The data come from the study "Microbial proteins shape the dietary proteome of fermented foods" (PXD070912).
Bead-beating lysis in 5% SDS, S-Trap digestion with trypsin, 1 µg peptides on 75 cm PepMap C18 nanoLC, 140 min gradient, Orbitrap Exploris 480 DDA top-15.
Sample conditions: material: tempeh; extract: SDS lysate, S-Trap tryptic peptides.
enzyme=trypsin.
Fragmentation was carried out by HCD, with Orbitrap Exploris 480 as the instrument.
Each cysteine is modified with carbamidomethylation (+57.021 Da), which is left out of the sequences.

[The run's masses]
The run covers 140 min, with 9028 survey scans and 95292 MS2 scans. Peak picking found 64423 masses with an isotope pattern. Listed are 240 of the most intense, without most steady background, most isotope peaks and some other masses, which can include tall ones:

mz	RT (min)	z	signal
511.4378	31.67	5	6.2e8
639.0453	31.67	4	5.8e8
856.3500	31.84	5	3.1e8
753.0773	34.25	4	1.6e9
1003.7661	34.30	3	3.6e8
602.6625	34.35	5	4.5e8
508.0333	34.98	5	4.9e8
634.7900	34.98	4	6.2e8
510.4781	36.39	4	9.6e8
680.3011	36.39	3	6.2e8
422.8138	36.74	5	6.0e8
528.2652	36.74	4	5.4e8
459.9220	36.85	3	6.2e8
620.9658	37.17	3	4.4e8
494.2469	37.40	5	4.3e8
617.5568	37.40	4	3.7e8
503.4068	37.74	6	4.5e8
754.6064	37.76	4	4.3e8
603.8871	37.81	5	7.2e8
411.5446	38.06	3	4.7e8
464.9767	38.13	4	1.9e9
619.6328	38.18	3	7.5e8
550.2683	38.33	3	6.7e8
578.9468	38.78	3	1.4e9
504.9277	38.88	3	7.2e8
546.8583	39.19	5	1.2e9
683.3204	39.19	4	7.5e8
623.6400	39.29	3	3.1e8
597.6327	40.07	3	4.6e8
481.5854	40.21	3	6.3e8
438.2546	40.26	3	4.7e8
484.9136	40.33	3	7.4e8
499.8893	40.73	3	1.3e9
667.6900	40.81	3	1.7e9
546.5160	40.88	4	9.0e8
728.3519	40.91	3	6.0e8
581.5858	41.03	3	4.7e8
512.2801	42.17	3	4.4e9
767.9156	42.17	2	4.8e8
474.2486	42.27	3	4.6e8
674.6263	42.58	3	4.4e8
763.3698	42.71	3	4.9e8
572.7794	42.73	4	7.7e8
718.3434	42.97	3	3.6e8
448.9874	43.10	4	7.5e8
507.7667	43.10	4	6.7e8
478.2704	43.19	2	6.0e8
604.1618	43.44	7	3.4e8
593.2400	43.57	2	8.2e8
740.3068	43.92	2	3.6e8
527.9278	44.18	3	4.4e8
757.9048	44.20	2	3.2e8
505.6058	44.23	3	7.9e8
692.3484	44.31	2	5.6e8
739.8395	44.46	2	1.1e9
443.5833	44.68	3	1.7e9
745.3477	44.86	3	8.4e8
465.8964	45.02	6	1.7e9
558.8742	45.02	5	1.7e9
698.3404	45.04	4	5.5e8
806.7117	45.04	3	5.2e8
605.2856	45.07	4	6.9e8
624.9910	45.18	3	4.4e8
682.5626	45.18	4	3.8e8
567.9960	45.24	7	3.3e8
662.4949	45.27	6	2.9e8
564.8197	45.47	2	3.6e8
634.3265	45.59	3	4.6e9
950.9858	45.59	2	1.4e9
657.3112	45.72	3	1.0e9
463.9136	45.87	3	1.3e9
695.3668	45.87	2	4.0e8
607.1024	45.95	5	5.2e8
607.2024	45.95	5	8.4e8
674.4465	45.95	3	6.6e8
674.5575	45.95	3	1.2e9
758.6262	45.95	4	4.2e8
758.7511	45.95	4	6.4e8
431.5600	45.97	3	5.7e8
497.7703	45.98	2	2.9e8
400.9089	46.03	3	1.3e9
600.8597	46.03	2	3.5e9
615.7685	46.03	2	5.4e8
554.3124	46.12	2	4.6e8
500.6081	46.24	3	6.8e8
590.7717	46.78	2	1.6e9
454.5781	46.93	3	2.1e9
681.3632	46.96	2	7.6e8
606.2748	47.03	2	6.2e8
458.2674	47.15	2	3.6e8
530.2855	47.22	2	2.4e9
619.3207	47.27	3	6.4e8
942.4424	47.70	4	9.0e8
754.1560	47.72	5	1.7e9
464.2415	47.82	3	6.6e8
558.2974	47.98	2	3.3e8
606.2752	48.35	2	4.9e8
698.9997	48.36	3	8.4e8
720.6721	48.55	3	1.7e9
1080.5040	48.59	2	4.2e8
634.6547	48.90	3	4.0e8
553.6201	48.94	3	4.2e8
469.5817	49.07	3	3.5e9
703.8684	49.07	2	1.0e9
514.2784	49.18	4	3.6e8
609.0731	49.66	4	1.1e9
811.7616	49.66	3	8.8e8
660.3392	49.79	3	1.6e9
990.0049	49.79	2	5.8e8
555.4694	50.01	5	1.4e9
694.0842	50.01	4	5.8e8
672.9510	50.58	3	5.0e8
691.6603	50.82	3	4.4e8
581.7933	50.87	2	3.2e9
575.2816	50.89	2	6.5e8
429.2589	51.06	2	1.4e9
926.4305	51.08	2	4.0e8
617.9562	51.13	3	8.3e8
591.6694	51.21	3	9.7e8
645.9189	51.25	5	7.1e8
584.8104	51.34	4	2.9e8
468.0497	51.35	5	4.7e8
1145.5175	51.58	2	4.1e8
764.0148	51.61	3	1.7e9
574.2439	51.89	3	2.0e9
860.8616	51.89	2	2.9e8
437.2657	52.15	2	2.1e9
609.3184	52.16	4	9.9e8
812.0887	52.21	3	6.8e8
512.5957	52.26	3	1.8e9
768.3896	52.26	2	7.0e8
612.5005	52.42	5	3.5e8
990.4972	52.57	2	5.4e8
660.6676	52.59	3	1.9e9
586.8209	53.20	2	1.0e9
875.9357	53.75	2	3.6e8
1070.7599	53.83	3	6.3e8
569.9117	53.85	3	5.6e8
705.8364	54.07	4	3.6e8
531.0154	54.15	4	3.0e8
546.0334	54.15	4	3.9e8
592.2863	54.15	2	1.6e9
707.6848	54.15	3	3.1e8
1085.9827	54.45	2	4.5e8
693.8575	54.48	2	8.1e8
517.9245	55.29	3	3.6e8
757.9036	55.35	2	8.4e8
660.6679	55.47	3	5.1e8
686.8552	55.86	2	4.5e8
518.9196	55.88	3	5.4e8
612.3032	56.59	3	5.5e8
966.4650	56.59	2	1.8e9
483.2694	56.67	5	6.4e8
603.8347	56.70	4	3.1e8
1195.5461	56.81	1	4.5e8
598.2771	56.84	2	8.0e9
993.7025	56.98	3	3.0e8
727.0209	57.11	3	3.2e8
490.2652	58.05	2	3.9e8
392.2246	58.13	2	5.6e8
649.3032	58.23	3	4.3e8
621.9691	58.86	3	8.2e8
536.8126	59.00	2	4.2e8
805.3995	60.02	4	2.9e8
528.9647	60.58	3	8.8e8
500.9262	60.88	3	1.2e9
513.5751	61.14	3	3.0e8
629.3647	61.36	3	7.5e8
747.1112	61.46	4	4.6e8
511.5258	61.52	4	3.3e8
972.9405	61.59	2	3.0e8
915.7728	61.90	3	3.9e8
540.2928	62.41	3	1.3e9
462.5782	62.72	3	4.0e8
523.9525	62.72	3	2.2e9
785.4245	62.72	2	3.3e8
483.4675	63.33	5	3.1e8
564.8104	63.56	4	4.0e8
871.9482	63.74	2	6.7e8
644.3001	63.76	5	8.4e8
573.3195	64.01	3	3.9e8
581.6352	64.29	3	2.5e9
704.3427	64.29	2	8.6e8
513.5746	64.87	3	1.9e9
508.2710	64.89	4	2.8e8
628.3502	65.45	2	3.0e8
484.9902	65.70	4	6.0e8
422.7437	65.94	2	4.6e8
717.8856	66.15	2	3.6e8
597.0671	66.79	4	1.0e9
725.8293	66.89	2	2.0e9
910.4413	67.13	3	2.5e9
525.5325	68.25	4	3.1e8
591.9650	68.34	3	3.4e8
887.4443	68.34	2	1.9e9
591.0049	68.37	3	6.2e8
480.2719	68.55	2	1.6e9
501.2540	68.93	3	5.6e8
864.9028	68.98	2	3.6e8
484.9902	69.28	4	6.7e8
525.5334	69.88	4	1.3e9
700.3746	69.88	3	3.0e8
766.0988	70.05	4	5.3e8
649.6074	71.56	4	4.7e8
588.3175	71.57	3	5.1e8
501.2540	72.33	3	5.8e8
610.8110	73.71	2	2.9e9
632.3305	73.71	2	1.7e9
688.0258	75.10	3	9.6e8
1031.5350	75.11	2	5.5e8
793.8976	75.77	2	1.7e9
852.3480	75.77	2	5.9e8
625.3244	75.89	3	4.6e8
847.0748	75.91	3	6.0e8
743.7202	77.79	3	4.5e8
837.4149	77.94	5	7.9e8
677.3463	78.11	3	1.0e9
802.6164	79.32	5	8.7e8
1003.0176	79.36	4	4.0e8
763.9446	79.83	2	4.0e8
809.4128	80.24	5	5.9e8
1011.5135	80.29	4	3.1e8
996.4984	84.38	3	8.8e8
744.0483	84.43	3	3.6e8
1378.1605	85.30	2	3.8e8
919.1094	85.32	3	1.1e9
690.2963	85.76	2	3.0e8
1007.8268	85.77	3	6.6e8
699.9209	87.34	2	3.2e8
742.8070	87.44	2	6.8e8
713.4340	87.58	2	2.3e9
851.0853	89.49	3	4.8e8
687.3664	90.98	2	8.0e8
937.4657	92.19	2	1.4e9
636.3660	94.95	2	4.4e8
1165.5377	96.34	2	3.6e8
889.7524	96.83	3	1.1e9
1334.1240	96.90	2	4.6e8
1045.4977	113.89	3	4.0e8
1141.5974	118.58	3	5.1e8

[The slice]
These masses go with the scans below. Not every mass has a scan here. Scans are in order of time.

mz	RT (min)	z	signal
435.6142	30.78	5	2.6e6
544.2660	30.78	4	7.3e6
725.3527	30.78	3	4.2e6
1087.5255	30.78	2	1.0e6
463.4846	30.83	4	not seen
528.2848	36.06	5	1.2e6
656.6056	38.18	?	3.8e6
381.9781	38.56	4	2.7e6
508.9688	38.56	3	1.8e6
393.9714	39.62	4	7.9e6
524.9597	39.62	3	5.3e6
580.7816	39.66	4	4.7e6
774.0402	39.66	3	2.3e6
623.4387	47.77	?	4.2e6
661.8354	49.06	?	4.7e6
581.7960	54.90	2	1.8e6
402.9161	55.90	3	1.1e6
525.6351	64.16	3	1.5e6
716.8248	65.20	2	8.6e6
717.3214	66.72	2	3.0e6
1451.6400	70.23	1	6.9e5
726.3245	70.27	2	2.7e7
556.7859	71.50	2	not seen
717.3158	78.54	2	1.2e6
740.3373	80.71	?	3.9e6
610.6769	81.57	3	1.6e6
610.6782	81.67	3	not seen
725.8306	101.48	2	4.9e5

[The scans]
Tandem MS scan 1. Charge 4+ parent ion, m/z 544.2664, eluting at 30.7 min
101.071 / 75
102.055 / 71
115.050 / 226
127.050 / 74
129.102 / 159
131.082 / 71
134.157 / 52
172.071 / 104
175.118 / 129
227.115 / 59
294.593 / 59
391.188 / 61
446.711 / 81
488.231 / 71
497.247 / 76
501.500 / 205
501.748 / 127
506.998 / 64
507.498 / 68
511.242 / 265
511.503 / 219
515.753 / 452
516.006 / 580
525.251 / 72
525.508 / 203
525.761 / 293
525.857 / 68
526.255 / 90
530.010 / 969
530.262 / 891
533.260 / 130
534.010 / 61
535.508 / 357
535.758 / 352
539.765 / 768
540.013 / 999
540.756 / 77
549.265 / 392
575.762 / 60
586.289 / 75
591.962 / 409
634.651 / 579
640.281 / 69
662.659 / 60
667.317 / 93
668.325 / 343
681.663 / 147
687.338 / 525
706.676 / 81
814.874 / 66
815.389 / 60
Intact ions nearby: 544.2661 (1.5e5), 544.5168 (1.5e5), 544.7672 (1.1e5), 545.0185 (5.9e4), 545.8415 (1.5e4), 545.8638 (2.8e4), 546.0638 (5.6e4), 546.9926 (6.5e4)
Marked peaks:
175.118 y_1 +R
391.188 y_3 +SE
446.711 y_7^2
575.762 y_9^2 +EE
640.281 y_10^2 +E
549.265 y_13^3 +PIR
591.962 y_14^3 +K
634.651 y_15^3 +Q
668.325 y_16^3 +T
501.500 y_16^4
687.338 y_17^3 +G
515.753 y_17^4
530.010 y_18^4 +G
115.050 b_2 +GG
172.071 b_3 +G
667.317 b_18^3
814.874 y_13-NH3^2
539.765 precursor-H2O^4
540.013 precursor-NH3^4
101.071 imm Q
102.055 imm E
501.748 y_16^4+i
516.006 y_17^4+i
530.262 y_18^4+i
Best hit: GGGTQKPIREEERESESER [confident]

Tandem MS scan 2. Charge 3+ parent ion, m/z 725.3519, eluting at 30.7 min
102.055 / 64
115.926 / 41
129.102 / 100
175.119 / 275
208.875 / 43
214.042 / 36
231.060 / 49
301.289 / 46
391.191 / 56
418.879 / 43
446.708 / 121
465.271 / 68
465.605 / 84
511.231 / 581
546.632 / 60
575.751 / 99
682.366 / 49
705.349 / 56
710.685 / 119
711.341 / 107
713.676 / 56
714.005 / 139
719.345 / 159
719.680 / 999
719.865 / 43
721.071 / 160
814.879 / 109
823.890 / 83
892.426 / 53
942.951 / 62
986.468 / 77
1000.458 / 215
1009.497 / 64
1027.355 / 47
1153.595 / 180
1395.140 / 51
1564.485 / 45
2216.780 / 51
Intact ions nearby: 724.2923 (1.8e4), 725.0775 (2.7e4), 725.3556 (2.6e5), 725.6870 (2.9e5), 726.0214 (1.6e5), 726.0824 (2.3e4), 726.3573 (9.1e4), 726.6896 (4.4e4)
Same neutral mass as scan 1, at another charge and at about the same time. Recurring here: scan 1's y_1, y_3, y_7^2 and y_9^2.
Marked peaks:
175.119 y_1 +R
391.191 y_3 +SE
446.708 y_7^2
511.231 y_8^2 +E
575.751 y_9^2 +E
1153.595 b_11
719.865 b_13^2 +ER
1000.458 b_18^2
814.879 y_13-NH3^2
942.951 y_15-NH3^2
719.345 precursor-H2O^3
719.680 precursor-NH3^3
102.055 imm E
Best hit: GGGTQKPIREEERESESER [fairly confident]

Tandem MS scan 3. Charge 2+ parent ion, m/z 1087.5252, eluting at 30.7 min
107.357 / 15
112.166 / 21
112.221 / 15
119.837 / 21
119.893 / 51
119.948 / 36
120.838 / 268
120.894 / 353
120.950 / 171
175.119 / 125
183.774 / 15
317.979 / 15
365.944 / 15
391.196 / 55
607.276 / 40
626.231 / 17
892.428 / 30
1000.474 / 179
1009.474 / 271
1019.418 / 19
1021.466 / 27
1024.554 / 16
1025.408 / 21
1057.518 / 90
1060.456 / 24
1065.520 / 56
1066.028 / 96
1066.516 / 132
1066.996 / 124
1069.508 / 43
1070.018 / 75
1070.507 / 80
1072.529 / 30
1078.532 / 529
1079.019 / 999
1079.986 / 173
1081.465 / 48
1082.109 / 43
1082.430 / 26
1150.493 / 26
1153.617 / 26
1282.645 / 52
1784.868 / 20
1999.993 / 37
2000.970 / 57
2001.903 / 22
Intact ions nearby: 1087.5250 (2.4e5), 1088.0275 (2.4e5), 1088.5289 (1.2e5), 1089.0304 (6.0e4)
The same neutral mass as scan 2, in a different charge state and at about the same time. Recurring here: scan 2's b_11, b_18^2, y_1 and y_3.
Marked peaks:
175.119 y_1 +R
391.196 y_3 +SE
607.276 y_5 +SE
892.428 y_7 +RE
1021.466 y_8 +E
1150.493 y_9 +E
1024.554 b_10
1153.617 b_11 +E
1282.645 b_12 +E
1000.474 b_18^2
1078.532 precursor-H2O^2
1079.019 precursor-NH3^2
Best hit: GGGTQKPIREEERESESER [fairly confident]

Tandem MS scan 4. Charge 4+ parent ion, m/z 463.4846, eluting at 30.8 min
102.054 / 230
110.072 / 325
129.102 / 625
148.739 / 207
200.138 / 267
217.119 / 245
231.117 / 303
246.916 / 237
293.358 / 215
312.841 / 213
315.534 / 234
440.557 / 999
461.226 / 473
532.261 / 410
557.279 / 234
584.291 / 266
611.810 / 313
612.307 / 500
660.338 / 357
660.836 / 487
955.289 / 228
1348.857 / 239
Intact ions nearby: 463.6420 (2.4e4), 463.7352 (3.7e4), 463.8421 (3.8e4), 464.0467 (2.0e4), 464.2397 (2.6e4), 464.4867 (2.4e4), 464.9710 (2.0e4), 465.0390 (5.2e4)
Marked peaks:
611.810 y_10^2
660.338 y_11^2 +P
440.557 y_11^3
461.226 b_4
231.117 b_4^2
532.261 b_5 +A
129.102 y_1-H2O
102.054 imm E
110.072 imm H
660.836 y_11^2+i
Best hit: SHVHAPGEEEKVM(ox)TRK [tentative]

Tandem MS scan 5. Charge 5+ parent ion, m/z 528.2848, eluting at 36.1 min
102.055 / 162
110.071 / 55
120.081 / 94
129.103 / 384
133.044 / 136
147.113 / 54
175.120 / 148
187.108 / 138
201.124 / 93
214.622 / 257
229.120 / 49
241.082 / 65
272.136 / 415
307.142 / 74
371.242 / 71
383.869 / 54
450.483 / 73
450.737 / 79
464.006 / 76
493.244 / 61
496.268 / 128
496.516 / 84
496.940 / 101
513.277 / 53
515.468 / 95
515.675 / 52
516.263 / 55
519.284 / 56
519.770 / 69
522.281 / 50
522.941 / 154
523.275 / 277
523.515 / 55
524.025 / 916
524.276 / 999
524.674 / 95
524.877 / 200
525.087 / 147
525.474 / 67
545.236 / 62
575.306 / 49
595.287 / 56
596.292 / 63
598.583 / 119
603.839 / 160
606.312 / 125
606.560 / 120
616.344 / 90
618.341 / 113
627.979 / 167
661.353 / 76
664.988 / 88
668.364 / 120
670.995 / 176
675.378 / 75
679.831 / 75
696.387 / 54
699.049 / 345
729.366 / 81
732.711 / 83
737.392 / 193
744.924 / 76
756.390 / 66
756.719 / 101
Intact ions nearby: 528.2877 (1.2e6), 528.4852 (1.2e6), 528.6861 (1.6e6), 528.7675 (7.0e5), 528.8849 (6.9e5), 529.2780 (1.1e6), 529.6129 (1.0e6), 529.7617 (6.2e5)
Marked peaks:
175.120 y_1 +R
371.242 y_3 +PV
696.387 y_15^2
496.940 y_16^3 +P
699.049 y_22^3
737.392 y_23^3 +D
214.622 b_3^2 +RRD
272.136 b_4^2 +D
383.869 b_10^3
732.711 b_22^3
756.390 b_23^3 +A
596.292 b_5-H2O
524.877 precursor-NH3^5
756.719 b_23^3+i
Best hit: RRDDAPRPGQPGGQGPRPAGTAAPVR [fairly confident]

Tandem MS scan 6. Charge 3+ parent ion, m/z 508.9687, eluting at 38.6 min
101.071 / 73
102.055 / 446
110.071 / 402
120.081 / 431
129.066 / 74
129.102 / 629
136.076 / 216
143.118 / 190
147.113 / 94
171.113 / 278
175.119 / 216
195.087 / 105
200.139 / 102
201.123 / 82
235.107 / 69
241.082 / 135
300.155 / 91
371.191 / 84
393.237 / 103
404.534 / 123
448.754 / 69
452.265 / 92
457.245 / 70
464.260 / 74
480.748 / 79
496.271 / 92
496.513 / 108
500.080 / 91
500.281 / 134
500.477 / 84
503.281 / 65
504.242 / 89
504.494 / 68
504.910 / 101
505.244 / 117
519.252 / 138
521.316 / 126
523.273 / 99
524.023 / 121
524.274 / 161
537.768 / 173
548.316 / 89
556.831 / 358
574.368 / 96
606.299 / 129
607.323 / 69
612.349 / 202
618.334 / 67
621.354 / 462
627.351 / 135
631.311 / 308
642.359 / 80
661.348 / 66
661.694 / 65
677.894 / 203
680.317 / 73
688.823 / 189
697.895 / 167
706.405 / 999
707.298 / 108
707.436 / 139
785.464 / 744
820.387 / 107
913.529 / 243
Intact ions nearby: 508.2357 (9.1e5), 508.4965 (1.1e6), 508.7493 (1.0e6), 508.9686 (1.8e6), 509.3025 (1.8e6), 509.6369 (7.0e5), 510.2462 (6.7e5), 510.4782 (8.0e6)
Marked peaks:
147.113 y_1 +K
574.368 y_5
785.464 y_7 +PN
393.237 y_7^2
913.529 y_8 +Q
521.316 y_9^2 +K
556.831 y_10^2 +A
621.354 y_11^2 +E
677.894 y_12^2 +I
452.265 y_12^3
706.405 y_13^2 +G
171.113 b_2 +IG
129.102 y_1-H2O
200.139 y_3-NH3^2
448.754 y_8-NH3^2
548.316 y_10-NH3^2
612.349 y_11-H2O^2
697.895 y_13-NH3^2
143.118 a_2
300.155 internal-GIE
371.191 internal-GIEA
101.071 imm Q
102.055 imm E
Best hit: IGIEAKQPNSAIRK [confident]

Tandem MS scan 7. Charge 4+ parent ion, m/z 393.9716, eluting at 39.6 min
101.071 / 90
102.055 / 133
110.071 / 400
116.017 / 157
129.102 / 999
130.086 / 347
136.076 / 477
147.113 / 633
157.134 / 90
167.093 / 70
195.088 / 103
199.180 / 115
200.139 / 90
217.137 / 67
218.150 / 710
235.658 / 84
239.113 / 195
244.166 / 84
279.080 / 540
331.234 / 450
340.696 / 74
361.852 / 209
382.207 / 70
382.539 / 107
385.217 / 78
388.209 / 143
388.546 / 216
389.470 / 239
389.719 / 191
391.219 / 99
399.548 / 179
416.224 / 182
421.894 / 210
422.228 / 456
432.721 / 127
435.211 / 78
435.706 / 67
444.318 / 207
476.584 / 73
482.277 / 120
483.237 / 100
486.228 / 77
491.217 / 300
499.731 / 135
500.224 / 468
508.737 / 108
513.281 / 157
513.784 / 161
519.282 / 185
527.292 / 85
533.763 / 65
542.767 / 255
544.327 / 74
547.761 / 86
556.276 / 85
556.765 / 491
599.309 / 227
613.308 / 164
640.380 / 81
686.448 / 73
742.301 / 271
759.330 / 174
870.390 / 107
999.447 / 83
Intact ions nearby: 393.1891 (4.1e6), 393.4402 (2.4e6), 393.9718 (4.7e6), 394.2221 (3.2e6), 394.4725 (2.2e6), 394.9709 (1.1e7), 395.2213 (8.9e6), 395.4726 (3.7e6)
Marked peaks:
147.113 y_1 +K
218.150 y_2 +A
331.234 y_3 +I
444.318 y_4 +L
686.448 y_6 +EI
482.277 y_12^3
759.330 b_6
508.737 b_8^2 +KE
129.102 y_1-H2O
130.086 y_1-NH3
200.139 y_2-H2O
483.237 b_4-H2O
742.301 b_6-NH3
870.390 b_7-NH3
435.211 b_7-H2O^2
435.706 b_7-NH3^2
999.447 b_8-NH3
499.731 b_8-H2O^2
500.224 b_8-NH3^2
556.276 b_9-H2O^2
556.765 b_9-NH3^2
613.308 b_10-NH3^2
101.071 a_1
389.470 precursor-H2O^4
102.055 imm E
389.719 precursor-H2O^4+i
Best hit: QSREEEKEILIAK [confident]

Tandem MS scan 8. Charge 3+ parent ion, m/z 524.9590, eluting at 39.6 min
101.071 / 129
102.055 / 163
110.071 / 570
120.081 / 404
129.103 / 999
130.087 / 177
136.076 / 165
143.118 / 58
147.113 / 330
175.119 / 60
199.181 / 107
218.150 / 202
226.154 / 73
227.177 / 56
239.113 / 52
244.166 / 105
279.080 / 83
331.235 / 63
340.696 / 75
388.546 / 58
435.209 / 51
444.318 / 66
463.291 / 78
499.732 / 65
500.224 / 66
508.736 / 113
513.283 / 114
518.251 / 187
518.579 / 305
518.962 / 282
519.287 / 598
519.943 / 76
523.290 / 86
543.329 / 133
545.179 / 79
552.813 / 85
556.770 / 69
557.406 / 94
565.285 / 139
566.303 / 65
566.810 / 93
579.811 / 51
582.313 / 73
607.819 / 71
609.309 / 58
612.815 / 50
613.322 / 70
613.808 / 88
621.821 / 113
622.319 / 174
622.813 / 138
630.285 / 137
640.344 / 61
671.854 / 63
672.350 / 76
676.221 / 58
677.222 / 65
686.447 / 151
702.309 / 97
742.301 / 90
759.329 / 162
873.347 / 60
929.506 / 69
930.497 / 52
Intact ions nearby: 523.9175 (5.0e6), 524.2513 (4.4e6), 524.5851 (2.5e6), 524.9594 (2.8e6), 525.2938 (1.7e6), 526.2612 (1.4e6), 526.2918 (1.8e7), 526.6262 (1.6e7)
The same neutral mass as scan 7, in a different charge state and at about the same time. Shared peaks include that scan's b_6, b_8^2, y_1, y_2, y_3, y_4 and y_6.
Marked peaks:
147.113 y_1 +K
218.150 y_2 +A
331.235 y_3 +I
444.318 y_4 +L
557.406 y_5 +I
686.447 y_6 +E
630.285 b_5
759.329 b_6 +E
508.736 b_8^2 +KE
565.285 b_9^2 +I
621.821 b_10^2 +L
129.103 y_1-H2O
130.087 y_1-NH3
463.291 y_8-H2O^2
742.301 b_6-NH3
435.209 b_7-H2O^2
499.732 b_8-H2O^2
500.224 b_8-NH3^2
556.770 b_9-NH3^2
612.815 b_10-H2O^2
101.071 a_1
519.287 precursor-NH3^3
102.055 imm E
613.322 b_10-H2O^2+i
Best hit: QSREEEKEILIAK [confident]

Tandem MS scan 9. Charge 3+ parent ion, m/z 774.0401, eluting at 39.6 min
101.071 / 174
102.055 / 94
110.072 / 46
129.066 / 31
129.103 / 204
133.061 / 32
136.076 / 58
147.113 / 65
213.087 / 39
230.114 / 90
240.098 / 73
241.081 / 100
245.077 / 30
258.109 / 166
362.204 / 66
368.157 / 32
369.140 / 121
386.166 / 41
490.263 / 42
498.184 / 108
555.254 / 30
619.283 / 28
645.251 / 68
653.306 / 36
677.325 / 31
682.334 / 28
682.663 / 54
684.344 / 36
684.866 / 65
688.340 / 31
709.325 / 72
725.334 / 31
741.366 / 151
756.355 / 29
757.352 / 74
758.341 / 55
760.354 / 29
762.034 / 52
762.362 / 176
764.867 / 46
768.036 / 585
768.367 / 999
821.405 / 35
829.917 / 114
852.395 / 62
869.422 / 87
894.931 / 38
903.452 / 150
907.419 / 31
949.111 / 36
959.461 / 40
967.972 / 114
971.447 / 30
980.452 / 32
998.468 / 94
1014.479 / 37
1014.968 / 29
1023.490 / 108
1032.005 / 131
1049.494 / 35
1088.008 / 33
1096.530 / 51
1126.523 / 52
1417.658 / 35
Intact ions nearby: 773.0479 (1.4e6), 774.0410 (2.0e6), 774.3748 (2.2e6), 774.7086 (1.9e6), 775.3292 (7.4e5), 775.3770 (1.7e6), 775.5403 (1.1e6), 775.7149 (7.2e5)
Marked peaks:
147.113 y_1 +K
362.204 y_3 +SQ
490.263 y_4 +Q
684.344 y_6 +GH
741.366 y_7 +G
869.422 y_8 +Q
998.468 y_9 +E
1126.523 y_10 +Q
1417.658 y_12 +YQ
709.325 y_12^2
829.917 y_14^2 +LK
967.972 y_16^2 +EF
1032.005 y_17^2 +Q
688.340 y_17^3
1096.530 y_18^2 +E
258.109 b_2 +QE
386.166 b_3 +Q
903.452 b_7
129.103 y_1-H2O
852.395 y_8-NH3
980.452 y_9-H2O
555.254 y_10-NH3^2
619.283 y_11-NH3^2
764.867 y_13-NH3^2
821.405 y_14-NH3^2
894.931 y_15-NH3^2
959.461 y_16-NH3^2
1023.490 y_17-NH3^2
1088.008 y_18-NH3^2
240.098 b_2-H2O
241.081 b_2-NH3
368.157 b_3-H2O
369.140 b_3-NH3
498.184 b_4-NH3
645.251 b_5-NH3
757.352 b_6-H2O
758.341 b_6-NH3
1049.494 b_8-NH3
653.306 b_10-NH3^2
907.419 b_15-NH3^2
971.447 b_16-NH3^2
1014.968 b_17-NH3^2
101.071 a_1
230.114 a_2
768.036 precursor-H2O^3
768.367 precursor-NH3^3
102.055 imm E
110.072 imm H
136.076 imm Y
Best hit: QEQEFLKYQQEQGGHQSQK [confident]

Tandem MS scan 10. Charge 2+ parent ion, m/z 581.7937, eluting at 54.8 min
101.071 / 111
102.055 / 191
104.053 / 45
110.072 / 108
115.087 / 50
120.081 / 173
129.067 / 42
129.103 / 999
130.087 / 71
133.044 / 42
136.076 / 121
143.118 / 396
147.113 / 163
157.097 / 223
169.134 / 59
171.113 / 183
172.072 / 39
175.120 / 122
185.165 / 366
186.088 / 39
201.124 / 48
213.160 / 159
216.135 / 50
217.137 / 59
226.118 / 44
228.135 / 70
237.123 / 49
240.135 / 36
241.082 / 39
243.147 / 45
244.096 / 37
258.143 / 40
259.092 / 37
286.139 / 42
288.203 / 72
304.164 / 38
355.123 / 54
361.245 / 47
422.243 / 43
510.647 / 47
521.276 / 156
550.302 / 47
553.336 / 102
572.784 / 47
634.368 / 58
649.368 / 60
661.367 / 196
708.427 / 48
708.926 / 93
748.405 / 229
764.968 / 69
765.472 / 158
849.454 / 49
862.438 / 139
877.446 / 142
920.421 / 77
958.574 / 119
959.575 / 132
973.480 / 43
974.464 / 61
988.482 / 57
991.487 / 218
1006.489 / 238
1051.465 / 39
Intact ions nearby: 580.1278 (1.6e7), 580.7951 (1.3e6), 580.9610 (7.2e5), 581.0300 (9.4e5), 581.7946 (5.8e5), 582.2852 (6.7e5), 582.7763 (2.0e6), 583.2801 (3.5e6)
Marked peaks:
147.113 y_1 +K
361.245 y_3 +TL
521.276 y_4 +C
748.405 y_6 +NI
877.446 y_7 +E
1006.489 y_8 +E
157.097 b_2 +GV
286.139 b_3 +E
130.087 y_1-NH3
988.482 y_8-H2O
129.103 a_2
258.143 a_3
572.784 precursor-H2O^2
102.055 imm E
133.044 imm C(cam)
Best hit: GVEENICTLK [confident]

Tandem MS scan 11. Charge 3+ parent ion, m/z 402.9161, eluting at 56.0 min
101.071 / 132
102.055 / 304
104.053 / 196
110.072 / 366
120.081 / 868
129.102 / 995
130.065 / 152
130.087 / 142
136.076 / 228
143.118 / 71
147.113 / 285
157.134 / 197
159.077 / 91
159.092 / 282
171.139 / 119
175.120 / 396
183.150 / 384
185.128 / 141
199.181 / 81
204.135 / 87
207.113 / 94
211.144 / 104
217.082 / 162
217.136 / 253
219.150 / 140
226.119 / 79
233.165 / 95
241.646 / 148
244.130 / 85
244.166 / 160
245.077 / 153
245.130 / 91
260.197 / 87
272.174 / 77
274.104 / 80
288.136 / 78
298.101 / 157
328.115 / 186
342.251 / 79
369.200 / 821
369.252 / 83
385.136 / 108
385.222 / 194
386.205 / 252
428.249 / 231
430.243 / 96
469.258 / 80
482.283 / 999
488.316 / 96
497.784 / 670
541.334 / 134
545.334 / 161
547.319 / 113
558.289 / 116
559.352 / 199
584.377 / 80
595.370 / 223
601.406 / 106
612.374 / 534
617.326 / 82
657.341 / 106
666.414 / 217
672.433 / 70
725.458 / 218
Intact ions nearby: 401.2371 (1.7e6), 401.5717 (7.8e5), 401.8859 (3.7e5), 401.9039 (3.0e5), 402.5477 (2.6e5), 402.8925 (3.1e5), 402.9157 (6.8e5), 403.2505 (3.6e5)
Marked peaks:
175.120 y_1 +R
369.200 y_3 +GH
482.283 y_4 +L
241.646 y_4^2
595.370 y_5 +I
666.414 y_6 +A
244.130 b_2 +DK
428.249 b_4 +AI
541.334 b_5 +I
612.374 b_6 +A
725.458 b_7 +I
226.119 b_2-H2O
584.377 a_6
369.252 internal-AIIA
110.072 imm H
Best hit: DKAIIAILGHR [confident]

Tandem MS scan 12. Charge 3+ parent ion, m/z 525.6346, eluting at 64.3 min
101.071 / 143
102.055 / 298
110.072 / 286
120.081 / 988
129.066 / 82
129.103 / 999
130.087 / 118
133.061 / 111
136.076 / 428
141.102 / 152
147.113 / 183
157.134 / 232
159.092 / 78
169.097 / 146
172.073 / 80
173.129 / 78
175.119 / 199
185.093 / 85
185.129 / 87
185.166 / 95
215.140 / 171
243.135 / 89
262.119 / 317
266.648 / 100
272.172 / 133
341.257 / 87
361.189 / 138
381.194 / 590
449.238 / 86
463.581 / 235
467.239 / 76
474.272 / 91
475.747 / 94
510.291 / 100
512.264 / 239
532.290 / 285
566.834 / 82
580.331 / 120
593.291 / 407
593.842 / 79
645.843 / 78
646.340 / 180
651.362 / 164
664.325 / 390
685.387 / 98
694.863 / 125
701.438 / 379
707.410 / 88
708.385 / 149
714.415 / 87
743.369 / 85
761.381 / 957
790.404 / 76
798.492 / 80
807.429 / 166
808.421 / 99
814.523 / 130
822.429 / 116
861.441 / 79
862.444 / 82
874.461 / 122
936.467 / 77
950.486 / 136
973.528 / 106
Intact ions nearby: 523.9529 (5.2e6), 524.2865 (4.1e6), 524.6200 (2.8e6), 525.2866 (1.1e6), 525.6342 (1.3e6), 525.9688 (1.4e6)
Marked peaks:
147.113 y_1 +K
449.238 y_5
593.291 y_7 +GS
664.325 y_8 +A
761.381 y_9 +P
381.194 y_9^2
874.461 y_10 +I
973.528 y_11 +V
714.415 y_15^2
262.119 b_2 +FN
361.189 b_3 +V
474.272 b_4 +L
701.438 b_6 +KV
814.523 b_7 +I
129.103 y_1-H2O
130.087 y_1-NH3
743.369 y_9-H2O
101.071 internal-AG-CO
129.066 internal-AG
141.102 internal-PA-CO
169.097 internal-PA
341.257 internal-VLK
120.081 imm F
Best hit: FNVLKVIPAGSSSGAK [confident]

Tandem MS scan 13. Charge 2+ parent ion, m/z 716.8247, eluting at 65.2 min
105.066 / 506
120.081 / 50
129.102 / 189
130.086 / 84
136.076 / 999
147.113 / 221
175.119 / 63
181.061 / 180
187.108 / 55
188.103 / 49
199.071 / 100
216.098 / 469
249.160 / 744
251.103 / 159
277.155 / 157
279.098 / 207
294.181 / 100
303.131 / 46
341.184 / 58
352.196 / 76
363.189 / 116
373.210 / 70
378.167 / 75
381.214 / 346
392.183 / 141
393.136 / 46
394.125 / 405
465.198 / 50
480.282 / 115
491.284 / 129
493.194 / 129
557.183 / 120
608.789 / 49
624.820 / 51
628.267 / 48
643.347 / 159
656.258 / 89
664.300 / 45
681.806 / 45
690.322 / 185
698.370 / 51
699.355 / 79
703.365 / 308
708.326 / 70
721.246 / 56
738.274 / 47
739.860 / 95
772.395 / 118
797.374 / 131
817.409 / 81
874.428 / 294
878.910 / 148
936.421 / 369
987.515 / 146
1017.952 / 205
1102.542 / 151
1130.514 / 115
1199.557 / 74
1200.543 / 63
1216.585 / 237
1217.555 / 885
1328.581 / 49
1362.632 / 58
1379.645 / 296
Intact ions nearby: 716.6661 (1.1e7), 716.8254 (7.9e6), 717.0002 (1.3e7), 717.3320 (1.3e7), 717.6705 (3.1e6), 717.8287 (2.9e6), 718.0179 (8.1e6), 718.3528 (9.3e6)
Marked peaks:
147.113 y_1 +K
294.181 y_2 +F
381.214 y_3 +S
480.282 y_4 +V
643.347 y_5 +Y
772.395 y_6 +E
1130.514 y_9 +D(-h2o)NF
1217.555 y_10 +S
216.098 b_2 +SQ
303.131 b_3 +S
129.102 y_1-H2O
130.086 y_1-NH3
277.155 y_2-NH3
1328.581 y_11-NH3
664.300 y_11-H2O^2
199.071 b_2-NH3
188.103 a_2
392.183 internal-EYV
120.081 imm F
136.076 imm Y
Best hit: SQSD(-h2o)NFEYVSFK [leaning]; SQSDNFE(-h2o)YVSFK [doubtful]
The site of the modification is ambiguous.

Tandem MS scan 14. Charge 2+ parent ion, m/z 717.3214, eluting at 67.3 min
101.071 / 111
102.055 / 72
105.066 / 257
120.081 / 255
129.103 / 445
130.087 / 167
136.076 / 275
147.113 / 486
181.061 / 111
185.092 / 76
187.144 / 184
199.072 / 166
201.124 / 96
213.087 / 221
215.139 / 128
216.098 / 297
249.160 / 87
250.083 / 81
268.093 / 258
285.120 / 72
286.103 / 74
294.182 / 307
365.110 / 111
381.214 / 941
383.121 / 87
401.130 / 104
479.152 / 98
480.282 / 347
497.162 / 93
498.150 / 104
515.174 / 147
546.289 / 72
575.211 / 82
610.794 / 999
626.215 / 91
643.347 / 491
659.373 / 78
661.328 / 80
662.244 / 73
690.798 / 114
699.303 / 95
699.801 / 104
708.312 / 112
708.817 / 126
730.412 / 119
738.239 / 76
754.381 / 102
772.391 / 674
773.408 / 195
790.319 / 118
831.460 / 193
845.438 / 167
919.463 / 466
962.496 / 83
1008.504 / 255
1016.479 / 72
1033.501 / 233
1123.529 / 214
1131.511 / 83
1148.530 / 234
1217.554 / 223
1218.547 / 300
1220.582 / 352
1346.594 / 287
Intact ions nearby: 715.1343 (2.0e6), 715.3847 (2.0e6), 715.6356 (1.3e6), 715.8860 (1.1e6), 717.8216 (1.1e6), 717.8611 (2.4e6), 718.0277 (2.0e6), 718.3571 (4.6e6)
Marked peaks: none made
Best hit: none found

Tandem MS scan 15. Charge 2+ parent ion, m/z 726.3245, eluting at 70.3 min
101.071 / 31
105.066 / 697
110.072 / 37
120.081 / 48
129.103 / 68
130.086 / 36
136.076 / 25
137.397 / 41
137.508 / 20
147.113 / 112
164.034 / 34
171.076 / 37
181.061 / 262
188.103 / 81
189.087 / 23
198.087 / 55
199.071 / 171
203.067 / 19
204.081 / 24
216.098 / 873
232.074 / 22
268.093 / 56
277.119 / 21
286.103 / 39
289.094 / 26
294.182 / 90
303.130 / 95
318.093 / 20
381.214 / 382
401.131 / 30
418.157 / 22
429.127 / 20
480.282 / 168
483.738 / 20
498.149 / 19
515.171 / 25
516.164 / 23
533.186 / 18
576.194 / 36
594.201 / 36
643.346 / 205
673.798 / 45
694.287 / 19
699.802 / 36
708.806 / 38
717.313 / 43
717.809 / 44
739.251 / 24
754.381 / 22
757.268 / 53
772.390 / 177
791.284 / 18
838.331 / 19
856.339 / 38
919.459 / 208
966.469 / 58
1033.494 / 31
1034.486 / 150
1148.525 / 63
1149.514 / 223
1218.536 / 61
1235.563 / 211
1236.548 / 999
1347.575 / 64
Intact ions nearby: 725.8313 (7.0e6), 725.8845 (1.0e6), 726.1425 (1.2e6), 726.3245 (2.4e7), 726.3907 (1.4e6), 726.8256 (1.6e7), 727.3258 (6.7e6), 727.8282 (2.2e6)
Marked peaks:
147.113 y_1 +K
294.182 y_2 +F
381.214 y_3 +S
480.282 y_4 +V
643.346 y_5 +Y
772.390 y_6 +E
919.459 y_7 +F
1034.486 y_8 +N(deam)
1149.514 y_9 +D
1236.548 y_10 +S
216.098 b_2 +SQ
303.130 b_3 +S
418.157 b_4 +D
533.186 b_5 +N(deam)
129.103 y_1-H2O
130.086 y_1-NH3
754.381 y_6-H2O
1218.536 y_10-H2O
1347.575 y_11-NH3
673.798 y_11-H2O^2
198.087 b_2-H2O
199.071 b_2-NH3
286.103 b_3-NH3
401.131 b_4-NH3
515.171 b_5-H2O
791.284 b_7-H2O
188.103 a_2
717.313 precursor-H2O^2
717.809 precursor-NH3^2
203.067 internal-SD
277.119 internal-FE
318.093 internal-SDN(deam)
101.071 imm Q
120.081 imm F
136.076 imm Y
Best hit: SQSDN(deam)FEYVSFK [confident]

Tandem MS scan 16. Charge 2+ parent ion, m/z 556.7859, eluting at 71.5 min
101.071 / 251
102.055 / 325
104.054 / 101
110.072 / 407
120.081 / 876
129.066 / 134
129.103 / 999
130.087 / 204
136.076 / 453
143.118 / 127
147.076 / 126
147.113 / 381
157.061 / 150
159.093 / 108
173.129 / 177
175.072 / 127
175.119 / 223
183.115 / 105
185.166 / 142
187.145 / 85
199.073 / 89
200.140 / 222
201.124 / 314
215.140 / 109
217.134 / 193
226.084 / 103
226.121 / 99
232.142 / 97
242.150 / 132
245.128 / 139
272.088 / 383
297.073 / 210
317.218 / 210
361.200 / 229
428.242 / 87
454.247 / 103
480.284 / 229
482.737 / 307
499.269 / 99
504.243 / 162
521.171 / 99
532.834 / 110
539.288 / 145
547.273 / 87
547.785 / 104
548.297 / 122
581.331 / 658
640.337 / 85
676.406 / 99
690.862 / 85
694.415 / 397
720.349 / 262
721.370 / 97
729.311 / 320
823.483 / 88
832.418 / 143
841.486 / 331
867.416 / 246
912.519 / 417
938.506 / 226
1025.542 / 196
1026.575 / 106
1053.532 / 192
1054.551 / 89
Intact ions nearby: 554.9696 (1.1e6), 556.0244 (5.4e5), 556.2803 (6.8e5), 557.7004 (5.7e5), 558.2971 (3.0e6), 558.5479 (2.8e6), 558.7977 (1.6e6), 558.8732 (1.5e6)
Marked peaks:
147.113 y_1 +K
317.218 y_3 +GL
480.284 y_4 +Y
581.331 y_5 +T
694.415 y_6 +L
841.486 y_7 +F
938.506 y_8 +D(-h2o)
1025.542 y_9 +S
175.072 b_2 +SS
272.088 b_3 +D(-h2o)
129.103 y_1-H2O
130.087 y_1-NH3
676.406 y_6-H2O
823.483 y_7-H2O
157.061 b_2-H2O
147.076 a_2
547.785 precursor-H2O^2
120.081 imm F
136.076 imm Y
Best hit: SSD(-h2o)FLTYGLK [tentative]; SSD(-h2o)FLTYGIK [tentative]
Mass alone cannot separate the I and L versions.

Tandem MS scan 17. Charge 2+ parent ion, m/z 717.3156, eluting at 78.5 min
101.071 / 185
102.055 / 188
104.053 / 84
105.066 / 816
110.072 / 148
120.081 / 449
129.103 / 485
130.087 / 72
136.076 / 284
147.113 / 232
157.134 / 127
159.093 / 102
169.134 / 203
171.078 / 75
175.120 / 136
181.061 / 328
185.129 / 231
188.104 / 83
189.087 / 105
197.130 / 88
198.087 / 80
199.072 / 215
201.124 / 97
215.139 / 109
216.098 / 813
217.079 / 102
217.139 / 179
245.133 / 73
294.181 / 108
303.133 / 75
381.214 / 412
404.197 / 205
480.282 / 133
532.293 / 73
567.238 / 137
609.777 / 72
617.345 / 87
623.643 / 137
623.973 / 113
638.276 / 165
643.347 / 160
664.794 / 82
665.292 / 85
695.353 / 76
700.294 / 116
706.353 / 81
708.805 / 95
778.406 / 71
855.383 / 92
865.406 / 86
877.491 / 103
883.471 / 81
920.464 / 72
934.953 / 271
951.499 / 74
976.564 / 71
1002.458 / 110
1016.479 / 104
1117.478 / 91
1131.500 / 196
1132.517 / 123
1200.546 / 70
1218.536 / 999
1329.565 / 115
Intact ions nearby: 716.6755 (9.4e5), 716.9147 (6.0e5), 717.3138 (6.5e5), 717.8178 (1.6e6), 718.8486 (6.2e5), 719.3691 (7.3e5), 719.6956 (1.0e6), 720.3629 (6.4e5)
Against scan 15, the neutral mass is about 18.02 Da lighter. Shared peaks include scan 15's b_2, b_3, y_1, y_2, y_3, y_4 and y_5. Moved by the same mass: that scan's y_8 to 1016.479, y_9 to 1131.500, y_10 to 1218.536.
Marked peaks:
147.113 y_1 +K
294.181 y_2 +F
381.214 y_3 +S
480.282 y_4 +V
643.347 y_5 +Y
1016.479 y_8 +N(-nh3)FE
1131.500 y_9 +D
1218.536 y_10 +S
609.777 y_10^2
216.098 b_2 +SQ
303.133 b_3 +S
129.103 y_1-H2O
130.087 y_1-NH3
1329.565 y_11-NH3
664.794 y_11-H2O^2
665.292 y_11-NH3^2
198.087 b_2-H2O
199.072 b_2-NH3
188.104 a_2
708.805 precursor-NH3^2
101.071 imm Q
102.055 imm E
120.081 imm F
136.076 imm Y
Best hit: SQSDN(-nh3)FEYVSFK [leaning]

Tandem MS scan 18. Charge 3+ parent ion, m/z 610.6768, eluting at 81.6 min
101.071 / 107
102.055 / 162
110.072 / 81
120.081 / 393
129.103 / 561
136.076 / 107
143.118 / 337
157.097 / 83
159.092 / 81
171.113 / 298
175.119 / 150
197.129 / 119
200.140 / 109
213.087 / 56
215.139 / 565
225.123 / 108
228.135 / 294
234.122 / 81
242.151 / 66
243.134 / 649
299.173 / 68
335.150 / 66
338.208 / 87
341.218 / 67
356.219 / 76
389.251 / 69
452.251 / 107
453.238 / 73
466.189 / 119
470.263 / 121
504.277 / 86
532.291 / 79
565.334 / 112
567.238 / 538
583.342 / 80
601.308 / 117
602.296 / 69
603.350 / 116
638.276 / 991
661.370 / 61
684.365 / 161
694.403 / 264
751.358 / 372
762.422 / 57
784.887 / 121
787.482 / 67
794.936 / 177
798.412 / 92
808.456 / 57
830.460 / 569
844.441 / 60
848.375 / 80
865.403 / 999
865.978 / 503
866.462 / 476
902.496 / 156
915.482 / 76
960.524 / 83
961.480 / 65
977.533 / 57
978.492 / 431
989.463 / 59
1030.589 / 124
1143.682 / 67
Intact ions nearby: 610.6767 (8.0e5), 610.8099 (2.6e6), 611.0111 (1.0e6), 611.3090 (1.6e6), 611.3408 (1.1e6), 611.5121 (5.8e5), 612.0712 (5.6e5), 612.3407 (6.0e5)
Marked peaks:
175.119 y_1 +R
389.251 y_3 +TL
504.277 y_4 +D
603.350 y_5 +V
902.496 y_8 +DAL
1030.589 y_9 +K
1143.682 y_10 +L
694.403 y_12^2 +PF
794.936 y_14^2 +SN
830.460 y_15^2 +A
865.978 y_16^2 +A
171.113 b_2 +VA
242.151 b_3 +A
143.118 a_2
120.081 imm F
Best hit: VAASNPFLKDALVDTLR [confident]
Looks chimeric with: ELINLATMCR (2+), giving b_2 243.134, y_2 335.150, b_3 356.219, y_3 466.189, b_4 470.263, y_4 567.238, y_5 638.276, y_6 751.358, y_7 865.403, y_8 978.492

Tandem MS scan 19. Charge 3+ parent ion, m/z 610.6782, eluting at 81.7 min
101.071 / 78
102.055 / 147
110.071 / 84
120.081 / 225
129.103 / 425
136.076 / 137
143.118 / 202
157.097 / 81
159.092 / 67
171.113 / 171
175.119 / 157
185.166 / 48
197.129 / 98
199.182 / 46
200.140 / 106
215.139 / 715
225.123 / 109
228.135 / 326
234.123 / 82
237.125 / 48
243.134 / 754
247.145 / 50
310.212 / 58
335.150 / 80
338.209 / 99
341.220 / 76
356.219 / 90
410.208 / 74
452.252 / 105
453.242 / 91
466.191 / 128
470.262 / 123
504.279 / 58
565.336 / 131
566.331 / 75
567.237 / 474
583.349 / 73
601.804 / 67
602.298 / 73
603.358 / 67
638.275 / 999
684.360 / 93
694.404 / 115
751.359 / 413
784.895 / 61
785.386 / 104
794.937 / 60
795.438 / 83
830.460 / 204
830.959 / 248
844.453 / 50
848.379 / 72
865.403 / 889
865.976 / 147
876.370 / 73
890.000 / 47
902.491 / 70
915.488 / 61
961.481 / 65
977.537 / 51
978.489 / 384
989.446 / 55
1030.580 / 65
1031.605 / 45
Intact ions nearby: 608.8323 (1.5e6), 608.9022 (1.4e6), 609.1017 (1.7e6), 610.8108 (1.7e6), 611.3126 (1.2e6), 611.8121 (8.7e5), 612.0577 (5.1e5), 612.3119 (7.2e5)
The same precursor as scan 18 and at about the same time. Shared peaks include that scan's y_1, y_4, y_8, y_9, y_12^2, y_14^2, y_15^2 and y_16^2.
Marked peaks:
175.119 y_1 +R
504.279 y_4 +DTL
902.491 y_8
1030.580 y_9 +K
694.404 y_12^2 +PFL
794.937 y_14^2 +SN
830.460 y_15^2 +A
865.976 y_16^2 +A
171.113 b_2 +VA
143.118 a_2
120.081 imm F
795.438 y_14^2+i
830.959 y_15^2+i
Best hit: VAASNPFLKDALVDTLR [fairly confident]
Looks chimeric with: ELINLATMCR (2+), giving b_2 243.134, y_2 335.150, b_3 356.219, y_3 466.191, b_4 470.262, y_4 567.237, b_5 583.349, y_5 638.275, y_6 751.359, y_7 865.403, y_8 978.489

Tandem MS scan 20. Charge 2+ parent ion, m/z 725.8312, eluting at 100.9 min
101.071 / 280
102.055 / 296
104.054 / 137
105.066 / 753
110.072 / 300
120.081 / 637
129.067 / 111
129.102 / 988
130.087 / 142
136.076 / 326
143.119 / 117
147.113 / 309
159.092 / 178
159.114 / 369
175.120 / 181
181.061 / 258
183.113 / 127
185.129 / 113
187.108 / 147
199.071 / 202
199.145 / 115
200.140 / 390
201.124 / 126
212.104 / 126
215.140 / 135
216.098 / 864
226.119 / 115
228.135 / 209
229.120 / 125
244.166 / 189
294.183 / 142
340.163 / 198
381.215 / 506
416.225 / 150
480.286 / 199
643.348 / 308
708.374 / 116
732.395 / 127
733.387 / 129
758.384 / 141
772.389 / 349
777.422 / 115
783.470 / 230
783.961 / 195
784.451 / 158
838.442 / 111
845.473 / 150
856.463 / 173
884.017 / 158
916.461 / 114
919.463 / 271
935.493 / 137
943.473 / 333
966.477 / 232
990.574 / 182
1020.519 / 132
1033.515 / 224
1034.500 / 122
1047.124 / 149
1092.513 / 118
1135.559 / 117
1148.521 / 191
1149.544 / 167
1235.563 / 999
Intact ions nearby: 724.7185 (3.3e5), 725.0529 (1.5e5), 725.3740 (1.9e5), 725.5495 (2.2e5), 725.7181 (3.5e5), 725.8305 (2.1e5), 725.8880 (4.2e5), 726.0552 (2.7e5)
Relative to scan 15, this peptide measures about 0.99 Da lighter. Recurring here: that scan's b_2, y_1, y_2, y_3, y_4, y_5, y_6 and y_7. Shifted by that mass: scan 15's y_8 to 1033.515, y_9 to 1148.521, y_10 to 1235.563.
Marked peaks:
147.113 y_1 +K
294.183 y_2 +F
381.215 y_3 +S
480.286 y_4 +V
643.348 y_5 +Y
772.389 y_6 +E
919.463 y_7 +F
1033.515 y_8 +N
1148.521 y_9 +D
1235.563 y_10 +S
216.098 b_2 +SQ
129.102 y_1-H2O
130.087 y_1-NH3
199.071 b_2-NH3
101.071 imm Q
102.055 imm E
120.081 imm F
136.076 imm Y
Best hit: SQSDNFEYVSFK [confident]

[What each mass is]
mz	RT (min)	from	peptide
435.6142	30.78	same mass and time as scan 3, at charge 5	GGGTQKPIREEERESESER
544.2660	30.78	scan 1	GGGTQKPIREEERESESER
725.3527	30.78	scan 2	GGGTQKPIREEERESESER
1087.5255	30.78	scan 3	GGGTQKPIREEERESESER
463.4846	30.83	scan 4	SHVHAPGEEEKVM(ox)TRK (uncertain)
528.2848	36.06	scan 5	RRDDAPRPGQPGGQGPRPAGTAAPVR
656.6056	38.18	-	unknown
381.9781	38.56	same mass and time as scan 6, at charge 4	IGIEAKQPNSAIRK
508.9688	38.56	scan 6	IGIEAKQPNSAIRK
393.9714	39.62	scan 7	QSREEEKEILIAK
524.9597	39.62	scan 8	QSREEEKEILIAK
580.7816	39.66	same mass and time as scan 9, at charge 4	QEQEFLKYQQEQGGHQSQK
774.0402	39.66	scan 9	QEQEFLKYQQEQGGHQSQK
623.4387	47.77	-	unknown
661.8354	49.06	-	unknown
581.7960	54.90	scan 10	GVEENICTLK
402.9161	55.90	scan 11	DKAIIAILGHR
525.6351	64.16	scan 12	FNVLKVIPAGSSSGAK
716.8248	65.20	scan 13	SQSD(-h2o)NFEYVSFK (site uncertain)
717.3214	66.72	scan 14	unknown
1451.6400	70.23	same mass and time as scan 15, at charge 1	SQSDN(deam)FEYVSFK
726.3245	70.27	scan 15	SQSDN(deam)FEYVSFK
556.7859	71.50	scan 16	SSD(-h2o)FLTYGLK (I or L uncertain)
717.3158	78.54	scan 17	SQSDN(-nh3)FEYVSFK (uncertain)
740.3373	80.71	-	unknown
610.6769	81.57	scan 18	VAASNPFLKDALVDTLR
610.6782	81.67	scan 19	VAASNPFLKDALVDTLR
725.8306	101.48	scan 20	SQSDNFEYVSFK